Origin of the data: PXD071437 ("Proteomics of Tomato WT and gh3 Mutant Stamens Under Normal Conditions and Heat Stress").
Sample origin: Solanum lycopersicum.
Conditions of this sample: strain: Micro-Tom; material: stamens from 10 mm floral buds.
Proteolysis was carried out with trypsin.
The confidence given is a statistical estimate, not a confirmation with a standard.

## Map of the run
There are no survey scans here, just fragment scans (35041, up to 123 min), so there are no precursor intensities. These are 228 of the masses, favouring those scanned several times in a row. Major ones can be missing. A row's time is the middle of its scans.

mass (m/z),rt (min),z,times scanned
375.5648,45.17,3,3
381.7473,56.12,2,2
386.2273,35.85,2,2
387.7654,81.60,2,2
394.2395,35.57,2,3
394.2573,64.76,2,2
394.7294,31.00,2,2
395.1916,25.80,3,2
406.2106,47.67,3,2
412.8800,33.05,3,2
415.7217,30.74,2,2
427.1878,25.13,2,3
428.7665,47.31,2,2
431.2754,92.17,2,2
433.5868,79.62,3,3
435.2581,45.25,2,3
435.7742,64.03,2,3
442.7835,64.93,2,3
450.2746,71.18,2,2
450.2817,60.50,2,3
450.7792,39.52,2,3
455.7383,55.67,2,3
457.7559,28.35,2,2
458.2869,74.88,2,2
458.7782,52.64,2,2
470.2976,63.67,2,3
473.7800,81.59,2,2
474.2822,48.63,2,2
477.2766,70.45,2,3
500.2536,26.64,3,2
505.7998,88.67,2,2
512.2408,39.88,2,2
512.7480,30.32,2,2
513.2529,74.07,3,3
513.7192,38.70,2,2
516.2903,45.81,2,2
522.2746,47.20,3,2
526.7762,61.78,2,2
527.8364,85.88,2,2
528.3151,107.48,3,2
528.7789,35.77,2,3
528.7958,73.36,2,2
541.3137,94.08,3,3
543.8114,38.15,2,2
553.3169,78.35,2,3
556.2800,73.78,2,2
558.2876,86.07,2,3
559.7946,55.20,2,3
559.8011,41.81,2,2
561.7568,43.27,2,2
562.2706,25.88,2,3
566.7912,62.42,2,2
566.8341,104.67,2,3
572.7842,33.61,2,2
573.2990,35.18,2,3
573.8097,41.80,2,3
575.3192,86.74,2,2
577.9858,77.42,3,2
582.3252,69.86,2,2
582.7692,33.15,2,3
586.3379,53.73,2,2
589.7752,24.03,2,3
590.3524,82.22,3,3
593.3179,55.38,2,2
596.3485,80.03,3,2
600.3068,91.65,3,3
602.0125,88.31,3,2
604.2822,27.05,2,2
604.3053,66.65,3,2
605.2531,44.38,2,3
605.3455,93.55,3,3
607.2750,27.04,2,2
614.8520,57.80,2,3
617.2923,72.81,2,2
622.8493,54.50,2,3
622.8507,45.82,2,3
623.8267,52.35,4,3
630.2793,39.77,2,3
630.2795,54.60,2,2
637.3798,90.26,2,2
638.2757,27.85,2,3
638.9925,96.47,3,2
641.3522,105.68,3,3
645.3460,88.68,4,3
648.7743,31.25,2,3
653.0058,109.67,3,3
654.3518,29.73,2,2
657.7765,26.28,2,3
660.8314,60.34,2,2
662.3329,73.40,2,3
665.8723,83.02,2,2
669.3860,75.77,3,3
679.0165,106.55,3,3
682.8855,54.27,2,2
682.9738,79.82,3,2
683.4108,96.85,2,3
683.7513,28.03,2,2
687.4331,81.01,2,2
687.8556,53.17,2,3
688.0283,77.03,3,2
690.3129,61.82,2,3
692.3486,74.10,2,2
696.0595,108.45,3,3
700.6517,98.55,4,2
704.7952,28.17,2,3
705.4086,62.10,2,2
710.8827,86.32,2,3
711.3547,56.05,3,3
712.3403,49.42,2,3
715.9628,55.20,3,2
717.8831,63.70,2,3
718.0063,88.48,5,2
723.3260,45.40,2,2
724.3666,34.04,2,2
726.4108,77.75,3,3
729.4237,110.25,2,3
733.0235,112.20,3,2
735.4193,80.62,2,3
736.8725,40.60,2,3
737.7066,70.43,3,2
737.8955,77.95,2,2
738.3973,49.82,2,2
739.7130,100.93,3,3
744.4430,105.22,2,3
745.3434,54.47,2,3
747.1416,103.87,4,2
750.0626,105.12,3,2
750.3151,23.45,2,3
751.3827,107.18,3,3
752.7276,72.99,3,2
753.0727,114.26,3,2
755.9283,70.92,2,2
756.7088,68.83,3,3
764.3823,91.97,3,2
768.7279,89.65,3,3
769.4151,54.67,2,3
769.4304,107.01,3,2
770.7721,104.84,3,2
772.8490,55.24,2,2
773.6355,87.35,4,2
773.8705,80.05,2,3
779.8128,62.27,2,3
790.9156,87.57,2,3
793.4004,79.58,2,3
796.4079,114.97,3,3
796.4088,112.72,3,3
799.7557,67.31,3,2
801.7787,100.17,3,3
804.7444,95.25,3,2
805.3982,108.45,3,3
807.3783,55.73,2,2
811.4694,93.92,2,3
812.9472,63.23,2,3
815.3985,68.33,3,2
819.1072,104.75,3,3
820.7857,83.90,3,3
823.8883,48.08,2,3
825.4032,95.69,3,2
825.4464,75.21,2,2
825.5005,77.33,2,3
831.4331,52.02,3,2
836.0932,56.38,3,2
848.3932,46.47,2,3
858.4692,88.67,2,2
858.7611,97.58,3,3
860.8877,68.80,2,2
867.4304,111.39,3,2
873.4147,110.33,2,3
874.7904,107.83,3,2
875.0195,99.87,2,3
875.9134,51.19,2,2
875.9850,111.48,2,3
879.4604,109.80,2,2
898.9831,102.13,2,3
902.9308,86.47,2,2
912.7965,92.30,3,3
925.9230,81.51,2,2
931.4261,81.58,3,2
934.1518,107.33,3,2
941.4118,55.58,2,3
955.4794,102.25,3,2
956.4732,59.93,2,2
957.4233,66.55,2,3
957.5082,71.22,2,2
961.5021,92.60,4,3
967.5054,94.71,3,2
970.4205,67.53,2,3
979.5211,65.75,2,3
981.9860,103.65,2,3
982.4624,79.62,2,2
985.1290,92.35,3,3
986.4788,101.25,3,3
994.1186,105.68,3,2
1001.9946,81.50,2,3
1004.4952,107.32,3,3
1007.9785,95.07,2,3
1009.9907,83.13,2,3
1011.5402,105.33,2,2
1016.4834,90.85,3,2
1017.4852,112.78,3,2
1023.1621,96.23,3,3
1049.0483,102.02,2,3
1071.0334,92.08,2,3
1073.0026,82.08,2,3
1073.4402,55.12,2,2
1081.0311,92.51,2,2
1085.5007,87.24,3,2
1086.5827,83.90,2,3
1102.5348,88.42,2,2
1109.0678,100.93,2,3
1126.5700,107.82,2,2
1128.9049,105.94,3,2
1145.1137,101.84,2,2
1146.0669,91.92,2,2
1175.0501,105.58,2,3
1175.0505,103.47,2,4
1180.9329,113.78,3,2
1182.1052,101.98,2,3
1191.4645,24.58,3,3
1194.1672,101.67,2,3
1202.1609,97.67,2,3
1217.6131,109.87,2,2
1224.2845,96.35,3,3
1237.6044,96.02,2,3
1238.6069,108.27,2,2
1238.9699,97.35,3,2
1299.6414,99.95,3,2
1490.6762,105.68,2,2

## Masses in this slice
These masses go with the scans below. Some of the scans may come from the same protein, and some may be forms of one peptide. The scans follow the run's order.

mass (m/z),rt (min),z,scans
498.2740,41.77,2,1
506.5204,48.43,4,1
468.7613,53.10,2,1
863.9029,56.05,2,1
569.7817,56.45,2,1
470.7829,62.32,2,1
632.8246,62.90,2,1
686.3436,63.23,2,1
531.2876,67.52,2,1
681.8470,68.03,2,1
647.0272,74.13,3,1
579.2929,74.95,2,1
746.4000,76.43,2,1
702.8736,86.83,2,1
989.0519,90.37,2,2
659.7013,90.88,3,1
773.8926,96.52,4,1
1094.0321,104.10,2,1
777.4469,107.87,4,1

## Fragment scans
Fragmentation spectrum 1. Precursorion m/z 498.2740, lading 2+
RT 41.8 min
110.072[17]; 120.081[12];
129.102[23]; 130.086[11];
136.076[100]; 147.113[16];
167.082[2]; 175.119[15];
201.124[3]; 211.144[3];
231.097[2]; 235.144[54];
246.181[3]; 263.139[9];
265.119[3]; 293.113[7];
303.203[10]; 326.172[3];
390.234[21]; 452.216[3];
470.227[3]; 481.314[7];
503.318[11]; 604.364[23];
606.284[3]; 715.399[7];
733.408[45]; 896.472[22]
Explained peaks: 147.113: y(1), 246.181: y(2), 303.203: y(3), 390.234: y(4), 503.318: y(5), 604.364: y(6), 733.408: y(7), 896.472: y(8), 263.139: b(2), 129.102: y(1)-18, 130.086: y(1)-17, 715.399: y(7)-18, 235.144: a(2), 201.124: internal-LS, 231.097: internal-ET, 265.119: internal-YE-28, 293.113: internal-YE, 136.076: immonium Y
Likeliest peptide: VYETLSGVK (prob. 99%)
Protein: L-threonate dehydrogenase (A0A3Q7FSK2)

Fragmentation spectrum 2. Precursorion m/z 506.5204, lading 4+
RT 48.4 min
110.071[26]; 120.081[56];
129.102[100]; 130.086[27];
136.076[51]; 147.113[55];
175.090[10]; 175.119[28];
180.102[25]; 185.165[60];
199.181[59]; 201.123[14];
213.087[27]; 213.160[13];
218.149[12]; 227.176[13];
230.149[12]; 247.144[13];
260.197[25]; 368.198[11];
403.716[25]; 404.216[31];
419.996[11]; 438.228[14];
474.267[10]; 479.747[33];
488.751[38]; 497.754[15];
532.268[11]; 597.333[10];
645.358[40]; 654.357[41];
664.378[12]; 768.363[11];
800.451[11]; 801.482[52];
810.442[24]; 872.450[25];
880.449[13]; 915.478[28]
Explained peaks: 147.113: y(1), 218.149: y(2), 404.216: y(4), 532.268: y(5), 645.358: y(6), 368.198: b(7)(2+), 403.716: b(8)(2+), 497.754: b(10)(2+), 810.442: b(16)(2+), 129.102: y(1)-18, 130.086: y(1)-17, 201.123: y(2)-17, 915.478: y(9)-17, 438.228: b(9)-18(2+), 488.751: b(10)-18(2+), 110.071: immonium H
Likeliest peptide: SRPISHGASTPSSLLQDAAK (prob. 90%)
Protein: Ubiquitin carboxyl-terminal hydrolase (LOC101268896, A0A3Q7HSN9)

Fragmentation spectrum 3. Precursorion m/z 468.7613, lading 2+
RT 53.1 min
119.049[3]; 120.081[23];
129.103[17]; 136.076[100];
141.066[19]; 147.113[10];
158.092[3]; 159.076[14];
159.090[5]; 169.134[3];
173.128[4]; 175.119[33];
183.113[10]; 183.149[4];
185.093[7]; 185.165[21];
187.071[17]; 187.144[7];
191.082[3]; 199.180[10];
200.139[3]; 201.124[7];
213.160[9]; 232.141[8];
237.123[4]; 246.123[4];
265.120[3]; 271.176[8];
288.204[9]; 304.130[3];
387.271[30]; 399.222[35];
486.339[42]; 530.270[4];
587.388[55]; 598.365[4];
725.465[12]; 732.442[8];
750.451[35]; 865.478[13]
Explained peaks: 175.119: y(1), 288.204: y(2), 387.271: y(3), 486.339: y(4), 587.388: y(5), 750.451: y(6), 865.478: y(7), 187.071: b(2), 158.092: y(1)-17, 271.176: y(2)-17, 732.442: y(6)-18, 159.076: a(2), 173.128: internal-TV-28, 183.113: internal-TV-18, 185.165: internal-VL-28, 201.124: internal-TV, 213.160: internal-VL, 237.123: internal-YT-28, 265.120: internal-YT, 136.076: immonium Y
Likeliest peptide: ADYTVVLR (prob. 99%)
Protein: L-threonate dehydrogenase (A0A3Q7FSK2)

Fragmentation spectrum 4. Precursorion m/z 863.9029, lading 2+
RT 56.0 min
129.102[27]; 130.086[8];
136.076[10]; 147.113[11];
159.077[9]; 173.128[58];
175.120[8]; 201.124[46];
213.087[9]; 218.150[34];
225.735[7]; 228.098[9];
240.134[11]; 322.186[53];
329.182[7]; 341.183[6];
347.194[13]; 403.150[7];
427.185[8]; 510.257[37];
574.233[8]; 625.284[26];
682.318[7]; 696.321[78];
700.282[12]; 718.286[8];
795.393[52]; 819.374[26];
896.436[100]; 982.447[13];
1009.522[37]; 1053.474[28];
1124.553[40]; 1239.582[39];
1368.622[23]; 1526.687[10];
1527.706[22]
Explained peaks: 147.113: y(1), 218.150: y(2), 347.194: y(3), 510.257: y(4), 625.284: y(5), 696.321: y(6), 795.393: y(7), 896.436: y(8), 1009.522: y(9), 1124.553: y(10), 1239.582: y(11), 1368.622: y(12), 1526.687: y(14), 201.124: b(2), 718.286: b(7), 129.102: y(1)-18, 130.086: y(1)-17, 329.182: y(3)-18, 240.134: b(3)-18, 341.183: b(4)-18, 700.282: b(7)-18, 173.128: a(2), 159.077: internal-GT, 136.076: immonium Y
Likeliest peptide: LSGTEDDLTVADYEAK (prob. 99%)
Protein: L-threonate dehydrogenase (A0A3Q7FSK2)

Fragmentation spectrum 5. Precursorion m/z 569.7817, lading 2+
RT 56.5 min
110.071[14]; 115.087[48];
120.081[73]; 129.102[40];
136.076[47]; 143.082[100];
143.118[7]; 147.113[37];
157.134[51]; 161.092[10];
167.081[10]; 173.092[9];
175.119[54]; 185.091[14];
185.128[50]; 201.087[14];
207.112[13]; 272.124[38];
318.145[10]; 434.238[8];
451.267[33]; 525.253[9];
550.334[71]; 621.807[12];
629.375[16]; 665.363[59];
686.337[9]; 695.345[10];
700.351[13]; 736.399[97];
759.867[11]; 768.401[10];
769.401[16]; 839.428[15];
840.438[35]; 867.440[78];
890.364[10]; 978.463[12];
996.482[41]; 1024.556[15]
Explained peaks: 175.119: y(1), 451.267: y(3), 550.334: y(4), 665.363: y(5), 736.399: y(6), 867.440: y(7), 996.482: y(8), 143.082: b(2), 272.124: b(3), 434.238: y(3)-17, 115.087: a(2), 173.092: internal-AE-28, 201.087: internal-AE, 136.076: immonium Y
Likeliest peptide: AAEMADVYLR (prob. 99%)
Protein: L-threonate dehydrogenase (A0A3Q7FSK2)

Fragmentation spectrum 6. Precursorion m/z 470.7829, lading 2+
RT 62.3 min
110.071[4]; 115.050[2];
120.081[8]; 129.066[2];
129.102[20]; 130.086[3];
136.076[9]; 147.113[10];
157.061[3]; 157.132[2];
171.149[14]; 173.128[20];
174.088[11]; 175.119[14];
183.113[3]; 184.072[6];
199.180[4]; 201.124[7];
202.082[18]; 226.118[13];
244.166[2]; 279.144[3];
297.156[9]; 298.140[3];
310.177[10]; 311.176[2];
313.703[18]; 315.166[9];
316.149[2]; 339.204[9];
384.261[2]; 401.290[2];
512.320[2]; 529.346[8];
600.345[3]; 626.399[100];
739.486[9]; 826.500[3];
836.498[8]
Explained peaks: 175.119: y(1), 401.290: y(3), 529.346: y(4), 626.399: y(5), 313.703: y(5)(2+), 739.486: y(6), 202.082: b(2), 315.166: b(3), 384.261: y(3)-17, 512.320: y(4)-17, 184.072: b(2)-18, 297.156: b(3)-18, 298.140: b(3)-17, 174.088: a(2), 173.128: internal-SL-28, 183.113: internal-SL-18, 201.124: internal-SL, 226.118: internal-PQ, 339.204: internal-LPQ
Likeliest peptide: NSLPQLLR (prob. 99%)
Protein: L-threonate dehydrogenase (A0A3Q7FSK2)

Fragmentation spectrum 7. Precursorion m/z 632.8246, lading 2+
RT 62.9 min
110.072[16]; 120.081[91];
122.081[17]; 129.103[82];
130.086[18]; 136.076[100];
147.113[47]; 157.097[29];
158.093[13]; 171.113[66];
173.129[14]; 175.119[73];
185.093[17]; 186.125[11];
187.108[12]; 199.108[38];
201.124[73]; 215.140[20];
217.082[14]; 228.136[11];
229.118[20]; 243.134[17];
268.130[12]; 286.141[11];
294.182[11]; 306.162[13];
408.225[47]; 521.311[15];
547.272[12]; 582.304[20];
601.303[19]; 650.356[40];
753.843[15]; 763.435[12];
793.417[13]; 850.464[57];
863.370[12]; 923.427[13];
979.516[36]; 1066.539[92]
Explained peaks: 147.113: y(1), 294.182: y(2), 408.225: y(3), 521.311: y(4), 650.356: y(5), 763.435: y(6), 850.464: y(7), 979.516: y(8), 1066.539: y(9), 582.304: y(10)(2+), 199.108: b(2), 286.141: b(3), 129.103: y(1)-18, 130.086: y(1)-17, 268.130: b(3)-18, 171.113: a(2), 157.097: internal-PS-28, 173.129: internal-SL-28, 185.093: internal-PS, 201.124: internal-SL, 215.140: internal-LE-28, 217.082: internal-SE, 228.136: internal-IN, 243.134: internal-LE, 120.081: immonium F
Likeliest peptide: TPSESLEINFK (prob. 99%)
Protein: L-threonate dehydrogenase (A0A3Q7FSK2)

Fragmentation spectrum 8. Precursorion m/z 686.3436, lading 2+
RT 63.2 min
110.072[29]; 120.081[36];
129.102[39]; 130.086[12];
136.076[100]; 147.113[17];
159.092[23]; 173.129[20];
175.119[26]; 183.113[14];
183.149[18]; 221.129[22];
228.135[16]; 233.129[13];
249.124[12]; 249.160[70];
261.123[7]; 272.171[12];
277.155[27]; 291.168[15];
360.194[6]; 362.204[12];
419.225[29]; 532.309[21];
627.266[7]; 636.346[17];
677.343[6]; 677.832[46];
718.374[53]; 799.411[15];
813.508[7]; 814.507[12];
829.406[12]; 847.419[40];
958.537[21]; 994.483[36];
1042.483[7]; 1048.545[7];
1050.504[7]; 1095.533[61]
Explained peaks: 147.113: y(1), 291.168: y(3), 362.204: y(4), 419.225: y(5), 532.309: y(6), 718.374: y(8), 847.419: y(9), 994.483: y(10), 1095.533: y(11), 277.155: b(2), 129.102: y(1)-18, 130.086: y(1)-17, 829.406: y(9)-18, 360.194: b(3)-18, 249.160: a(2), 677.343: precursor-18(2+), 677.832: precursor-17(2+), 221.129: internal-TF-28, 249.124: internal-TF, 120.081: immonium F, 136.076: immonium Y
Likeliest peptide: LYTFEGELGAGSK (prob. 99%)
Protein: L-threonate dehydrogenase (A0A3Q7FSK2)

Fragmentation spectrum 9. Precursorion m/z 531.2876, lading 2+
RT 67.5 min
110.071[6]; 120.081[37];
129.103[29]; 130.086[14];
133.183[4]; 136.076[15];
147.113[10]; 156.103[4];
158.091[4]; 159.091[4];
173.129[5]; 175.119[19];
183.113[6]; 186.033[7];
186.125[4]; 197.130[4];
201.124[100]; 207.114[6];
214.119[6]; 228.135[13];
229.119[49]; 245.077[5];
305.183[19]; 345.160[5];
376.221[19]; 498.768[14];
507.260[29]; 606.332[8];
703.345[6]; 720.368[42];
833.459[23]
Explained peaks: 147.113: y(1), 305.183: y(3), 376.221: y(4), 507.260: y(5), 606.332: y(6), 720.368: y(7), 833.459: y(8), 229.119: b(2), 129.103: y(1)-18, 130.086: y(1)-17, 703.345: y(7)-17, 201.124: a(2), 186.125: internal-NV-28, 214.119: internal-NV, 228.135: internal-IN, 345.160: internal-NVM
Likeliest peptide: DLINVMASAK (prob. 99%)
Protein: L-threonate dehydrogenase (A0A3Q7FSK2)

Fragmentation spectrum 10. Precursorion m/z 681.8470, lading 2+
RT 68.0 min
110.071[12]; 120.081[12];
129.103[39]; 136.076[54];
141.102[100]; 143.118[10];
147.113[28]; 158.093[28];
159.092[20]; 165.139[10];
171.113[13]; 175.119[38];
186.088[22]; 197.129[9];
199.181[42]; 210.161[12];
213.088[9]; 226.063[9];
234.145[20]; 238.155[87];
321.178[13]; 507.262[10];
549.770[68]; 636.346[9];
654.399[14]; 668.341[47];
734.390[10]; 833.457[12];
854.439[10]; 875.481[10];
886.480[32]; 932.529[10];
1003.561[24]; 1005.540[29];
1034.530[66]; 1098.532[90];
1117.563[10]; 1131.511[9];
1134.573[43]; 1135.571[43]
Explained peaks: nothing assigned
Likeliest peptide: not identified

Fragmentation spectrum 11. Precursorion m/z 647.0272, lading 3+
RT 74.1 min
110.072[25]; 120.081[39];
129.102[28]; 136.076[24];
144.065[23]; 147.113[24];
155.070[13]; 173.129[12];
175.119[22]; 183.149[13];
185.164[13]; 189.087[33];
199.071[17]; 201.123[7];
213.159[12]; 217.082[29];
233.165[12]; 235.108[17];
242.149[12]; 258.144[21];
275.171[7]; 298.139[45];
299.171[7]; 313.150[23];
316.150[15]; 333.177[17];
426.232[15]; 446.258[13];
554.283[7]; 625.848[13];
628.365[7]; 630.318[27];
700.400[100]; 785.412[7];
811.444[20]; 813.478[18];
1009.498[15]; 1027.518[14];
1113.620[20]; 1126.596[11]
Explained peaks: 147.113: y(1), 275.171: y(2), 700.400: y(6), 813.478: y(7), 1113.620: y(10), 625.848: y(11)(2+), 217.082: b(2), 316.150: b(3), 1027.518: b(9), 1126.596: b(10), 129.102: y(1)-18, 258.144: y(2)-17, 199.071: b(2)-18, 298.139: b(3)-18, 1009.498: b(9)-18, 189.087: a(2), 173.129: internal-TV-28, 185.164: internal-VI-28, 201.123: internal-TV, 213.159: internal-VI, 242.149: internal-QI, 313.150: internal-PSQ, 426.232: internal-LPSQ, 110.072: immonium H, 120.081: immonium F
Likeliest peptide: DTVIIFHSNVLPSQIQK (prob. 99%)
Protein: L-threonate dehydrogenase (A0A3Q7FSK2)

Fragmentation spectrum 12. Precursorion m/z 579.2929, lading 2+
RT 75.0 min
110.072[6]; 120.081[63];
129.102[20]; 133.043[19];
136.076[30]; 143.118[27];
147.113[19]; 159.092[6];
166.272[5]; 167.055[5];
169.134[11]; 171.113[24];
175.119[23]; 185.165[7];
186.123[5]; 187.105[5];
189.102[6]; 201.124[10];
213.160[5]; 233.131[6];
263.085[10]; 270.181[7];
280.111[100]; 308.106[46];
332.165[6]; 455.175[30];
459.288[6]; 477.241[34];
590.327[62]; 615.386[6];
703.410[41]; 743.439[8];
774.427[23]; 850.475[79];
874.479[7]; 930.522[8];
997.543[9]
Explained peaks: 175.119: y(1), 477.241: y(4), 590.327: y(5), 703.410: y(6), 850.475: y(7), 997.543: y(8), 308.106: b(2), 455.175: b(3), 133.043: a(1), 280.111: a(2), 120.081: immonium F
Likeliest peptide: C(+57.02)FFILTNSR (prob. 99%)
Protein: L-threonate dehydrogenase (A0A3Q7FSK2)

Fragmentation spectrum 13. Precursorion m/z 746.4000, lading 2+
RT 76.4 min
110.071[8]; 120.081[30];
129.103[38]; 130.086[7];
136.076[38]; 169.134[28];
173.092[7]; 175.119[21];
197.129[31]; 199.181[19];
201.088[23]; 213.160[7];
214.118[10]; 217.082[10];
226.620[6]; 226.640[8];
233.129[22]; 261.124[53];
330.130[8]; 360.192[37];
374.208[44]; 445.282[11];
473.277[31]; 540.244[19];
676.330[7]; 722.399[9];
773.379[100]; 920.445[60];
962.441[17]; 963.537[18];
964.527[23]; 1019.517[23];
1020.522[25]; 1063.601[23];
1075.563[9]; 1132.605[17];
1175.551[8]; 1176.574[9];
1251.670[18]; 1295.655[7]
Explained peaks: 676.330: y(7), 773.379: y(8), 920.445: y(9), 1019.517: y(10), 1132.605: y(11), 1295.655: y(12), 197.129: b(2), 360.192: b(3), 473.277: b(4), 129.103: y(1)-18, 130.086: y(1)-17, 169.134: a(2), 445.282: a(4), 213.160: internal-IV, 214.118: internal-NV, 233.129: internal-PY-28, 261.124: internal-PY, 374.208: internal-PYI, 540.244: internal-PGNVGD, 120.081: immonium F, 136.076: immonium Y, 1020.522: y(10) 13C
Likeliest peptide: VPYIVFPGNVGDSK (prob. 90%)
Protein: L-threonate dehydrogenase (A0A3Q7FSK2)

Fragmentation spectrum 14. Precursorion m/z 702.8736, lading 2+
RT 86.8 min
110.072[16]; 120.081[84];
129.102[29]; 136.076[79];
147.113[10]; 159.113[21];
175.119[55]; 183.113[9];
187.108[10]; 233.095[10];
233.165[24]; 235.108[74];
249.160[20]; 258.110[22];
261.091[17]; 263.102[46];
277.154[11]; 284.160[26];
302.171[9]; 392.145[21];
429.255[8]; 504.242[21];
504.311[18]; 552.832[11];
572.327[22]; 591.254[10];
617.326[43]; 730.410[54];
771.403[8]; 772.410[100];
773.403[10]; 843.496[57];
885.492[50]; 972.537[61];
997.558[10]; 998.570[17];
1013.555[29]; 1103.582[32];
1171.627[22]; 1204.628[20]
Explained peaks: 175.119: y(1), 504.242: y(4), 617.326: y(5), 730.410: y(6), 843.496: y(7), 972.537: y(8), 1103.582: y(9), 1204.628: y(10), 302.171: b(3), 183.113: b(2)-18, 284.160: b(3)-18
Likeliest peptide: LSTMELLLEAER (prob. 99%)
Protein: L-threonate dehydrogenase (A0A3Q7FSK2)
Another precursor seems to contribute: DFEQIAEFLHR, charge 2, m/z 702.85; its peaks: 263.102: b(2), 392.145: b(3), 572.327: y(4), 772.410: y(6), 885.492: y(7), 1013.555: y(8)

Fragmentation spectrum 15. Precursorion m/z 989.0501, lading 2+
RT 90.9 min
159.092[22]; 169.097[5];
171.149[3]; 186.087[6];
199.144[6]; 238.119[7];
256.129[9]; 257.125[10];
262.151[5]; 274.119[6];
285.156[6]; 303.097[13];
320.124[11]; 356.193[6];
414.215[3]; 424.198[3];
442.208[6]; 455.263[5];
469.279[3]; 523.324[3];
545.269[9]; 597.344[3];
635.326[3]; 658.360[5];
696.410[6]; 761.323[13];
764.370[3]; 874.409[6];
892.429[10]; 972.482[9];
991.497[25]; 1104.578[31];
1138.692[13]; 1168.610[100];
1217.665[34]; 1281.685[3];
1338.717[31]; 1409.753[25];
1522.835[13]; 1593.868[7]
Explained peaks: 262.151: y(2), 545.269: y(5), 658.360: y(6), 972.482: y(8), 1168.610: y(10), 1281.685: y(11), 1338.717: y(12), 1409.753: y(13), 1522.835: y(14), 1593.868: y(15), 199.144: b(2), 455.263: b(5), 696.410: b(8), 171.149: a(2), 186.087: internal-GQ, 257.125: internal-GQA, 285.156: internal-VGQ, 356.193: internal-VGQA, 414.215: internal-VWQ, 159.092: immonium W
Likeliest peptide: VVGQALAGIPVWQLGPESR (prob. 99%)
Protein: L-threonate dehydrogenase (A0A3Q7FSK2)

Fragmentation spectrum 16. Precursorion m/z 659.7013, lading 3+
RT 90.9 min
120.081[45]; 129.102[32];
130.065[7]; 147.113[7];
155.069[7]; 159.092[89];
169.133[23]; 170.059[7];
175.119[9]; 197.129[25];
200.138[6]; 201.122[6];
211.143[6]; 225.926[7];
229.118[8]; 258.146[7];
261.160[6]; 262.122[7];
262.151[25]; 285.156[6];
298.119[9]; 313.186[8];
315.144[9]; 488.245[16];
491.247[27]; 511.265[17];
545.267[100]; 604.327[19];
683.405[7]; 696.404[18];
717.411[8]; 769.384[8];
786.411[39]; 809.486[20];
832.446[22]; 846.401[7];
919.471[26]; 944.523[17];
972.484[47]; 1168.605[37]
Same neutral mass as scan 15, at another charge and at about the same time. Recurring here: scan 15's b(8), y(2), y(5), y(8) and y(10).
Explained peaks: 175.119: y(1), 262.151: y(2), 488.245: y(4), 545.267: y(5), 786.411: y(7), 972.484: y(8), 1168.605: y(10), 696.404: b(8), 809.486: b(9), 769.384: y(7)-17, 169.133: internal-PV-28, 197.129: internal-PV, 211.143: internal-IP, 285.156: internal-VGQ, 313.186: internal-QAL, 315.144: internal-WQ, 511.265: internal-PVWQ, 159.092: immonium W
Likeliest peptide: VVGQALAGIPVWQLGPESR (prob. 90%)
Protein: L-threonate dehydrogenase (A0A3Q7FSK2)

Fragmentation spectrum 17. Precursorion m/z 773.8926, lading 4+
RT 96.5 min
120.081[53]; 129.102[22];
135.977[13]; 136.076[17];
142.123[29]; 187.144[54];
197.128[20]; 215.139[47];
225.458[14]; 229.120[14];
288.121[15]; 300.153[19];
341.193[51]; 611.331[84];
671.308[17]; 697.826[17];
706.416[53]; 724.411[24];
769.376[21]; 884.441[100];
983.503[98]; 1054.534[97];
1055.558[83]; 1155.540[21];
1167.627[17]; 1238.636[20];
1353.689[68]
Explained peaks: 341.193: y(3), 611.331: y(6), 724.411: y(7), 884.441: y(8), 983.503: y(9), 1054.534: y(10), 1167.627: y(11), 1353.689: y(13), 215.139: b(2), 1155.540: b(10), 129.102: y(1)-18, 197.128: b(2)-18, 187.144: a(2), 769.376: precursor-18(4+), 229.120: internal-ID, 288.121: internal-DAT, 300.153: internal-IDA, 120.081: immonium F
Likeliest peptide: LTDVNQAHEFIDATAIDALAVC(+57.02)IGNVHGK (prob. 90%)
Protein: L-threonate dehydrogenase (A0A3Q7FSK2)

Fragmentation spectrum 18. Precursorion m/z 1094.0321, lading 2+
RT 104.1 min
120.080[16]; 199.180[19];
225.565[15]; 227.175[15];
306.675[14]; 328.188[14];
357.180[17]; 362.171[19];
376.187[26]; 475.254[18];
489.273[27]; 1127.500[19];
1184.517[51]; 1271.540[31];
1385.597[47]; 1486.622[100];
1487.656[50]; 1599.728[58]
Explained peaks: 1127.500: y(9), 1184.517: y(10), 1271.540: y(11), 1385.597: y(12), 1486.622: y(13), 1599.728: y(14), 227.175: b(2), 489.273: b(4), 199.180: a(2), 328.188: internal-DVI, 362.171: internal-FDV, 376.187: internal-LFD, 475.254: internal-LFDV, 120.080: immonium F
Likeliest peptide: LLFDVITNSGGTSWMFENR (prob. 90%)
Protein: L-threonate dehydrogenase (A0A3Q7FSK2)

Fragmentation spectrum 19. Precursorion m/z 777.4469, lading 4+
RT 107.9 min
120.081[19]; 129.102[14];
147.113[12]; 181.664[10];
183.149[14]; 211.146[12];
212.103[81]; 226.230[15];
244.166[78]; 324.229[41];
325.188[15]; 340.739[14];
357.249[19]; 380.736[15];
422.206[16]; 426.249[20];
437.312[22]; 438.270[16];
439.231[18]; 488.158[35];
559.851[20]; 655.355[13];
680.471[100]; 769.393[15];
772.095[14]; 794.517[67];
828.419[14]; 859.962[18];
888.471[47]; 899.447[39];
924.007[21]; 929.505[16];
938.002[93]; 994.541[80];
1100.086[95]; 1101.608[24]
Explained peaks: 147.113: y(1), 244.166: y(2), 357.249: y(3), 680.471: y(6), 340.739: y(6)(2+), 794.517: y(7), 559.851: y(10)(2+), 488.158: b(4), 899.447: b(8), 859.962: b(17)(2+), 888.471: b(18)(2+), 938.002: b(19)(2+), 994.541: b(20)(2+), 1100.086: b(22)(2+), 129.102: y(1)-18, 183.149: internal-LP-28, 211.146: internal-LP, 212.103: internal-PN, 324.229: internal-PIL, 325.188: internal-LPN, 437.312: internal-PILL, 438.270: internal-LPNI, 439.231: internal-PNIN
Likeliest peptide: NDEELGKLLAGVTIAHGGVLPNINPILLPK at M+1 (prob. 90%)
Protein: Histone H2A (A0A3Q7J176)

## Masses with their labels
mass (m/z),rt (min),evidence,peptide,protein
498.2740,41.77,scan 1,VYETLSGVK,L-threonate dehydrogenase (A0A3Q7FSK2)
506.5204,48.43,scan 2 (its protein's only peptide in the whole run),SRPISHGASTPSSLLQDAAK,Ubiquitin carboxyl-terminal hydrolase (A0A3Q7HSN9) (rests on one peptide)
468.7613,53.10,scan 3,ADYTVVLR,L-threonate dehydrogenase (A0A3Q7FSK2)
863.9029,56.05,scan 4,LSGTEDDLTVADYEAK,L-threonate dehydrogenase (A0A3Q7FSK2)
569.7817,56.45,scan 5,AAEMADVYLR,L-threonate dehydrogenase (A0A3Q7FSK2)
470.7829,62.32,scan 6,NSLPQLLR,L-threonate dehydrogenase (A0A3Q7FSK2)
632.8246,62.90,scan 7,TPSESLEINFK,L-threonate dehydrogenase (A0A3Q7FSK2)
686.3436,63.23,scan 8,LYTFEGELGAGSK,L-threonate dehydrogenase (A0A3Q7FSK2)
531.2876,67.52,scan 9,DLINVMASAK,L-threonate dehydrogenase (A0A3Q7FSK2)
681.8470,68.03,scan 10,unassigned,-
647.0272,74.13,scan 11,DTVIIFHSNVLPSQIQK,L-threonate dehydrogenase (A0A3Q7FSK2)
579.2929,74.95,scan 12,C(+57.02)FFILTNSR,L-threonate dehydrogenase (A0A3Q7FSK2)
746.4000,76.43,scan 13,VPYIVFPGNVGDSK,L-threonate dehydrogenase (A0A3Q7FSK2)
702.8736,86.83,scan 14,LSTMELLLEAER,L-threonate dehydrogenase (A0A3Q7FSK2)
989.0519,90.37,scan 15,VVGQALAGIPVWQLGPESR,L-threonate dehydrogenase (A0A3Q7FSK2)
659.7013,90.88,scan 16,VVGQALAGIPVWQLGPESR,L-threonate dehydrogenase (A0A3Q7FSK2)
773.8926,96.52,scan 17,LTDVNQAHEFIDATAIDALAVC(+57.02)IGNVHGK,L-threonate dehydrogenase (A0A3Q7FSK2)
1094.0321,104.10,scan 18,LLFDVITNSGGTSWMFENR,L-threonate dehydrogenase (A0A3Q7FSK2)
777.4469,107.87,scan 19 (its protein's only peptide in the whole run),NDEELGKLLAGVTIAHGGVLPNINPILLPK at M+1,Histone H2A (A0A3Q7J176) (rests on one peptide)

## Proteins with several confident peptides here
- Scans 1, 3, 4, 5, 6, 7, 8, 9, 11, 12, 13, 14, 15, 16, 17 and 18: 15 peptides of L-threonate dehydrogenase (A0A3Q7FSK2). These scans cover residues 91-107, 163-175, 224-231, 492-510, 575-583, 660-668, 696-703, 935-944, 962-972, 1014-1032, 1036-1049, 1064-1075, 1197-1241 and 1313-1322 of its 1343 residues.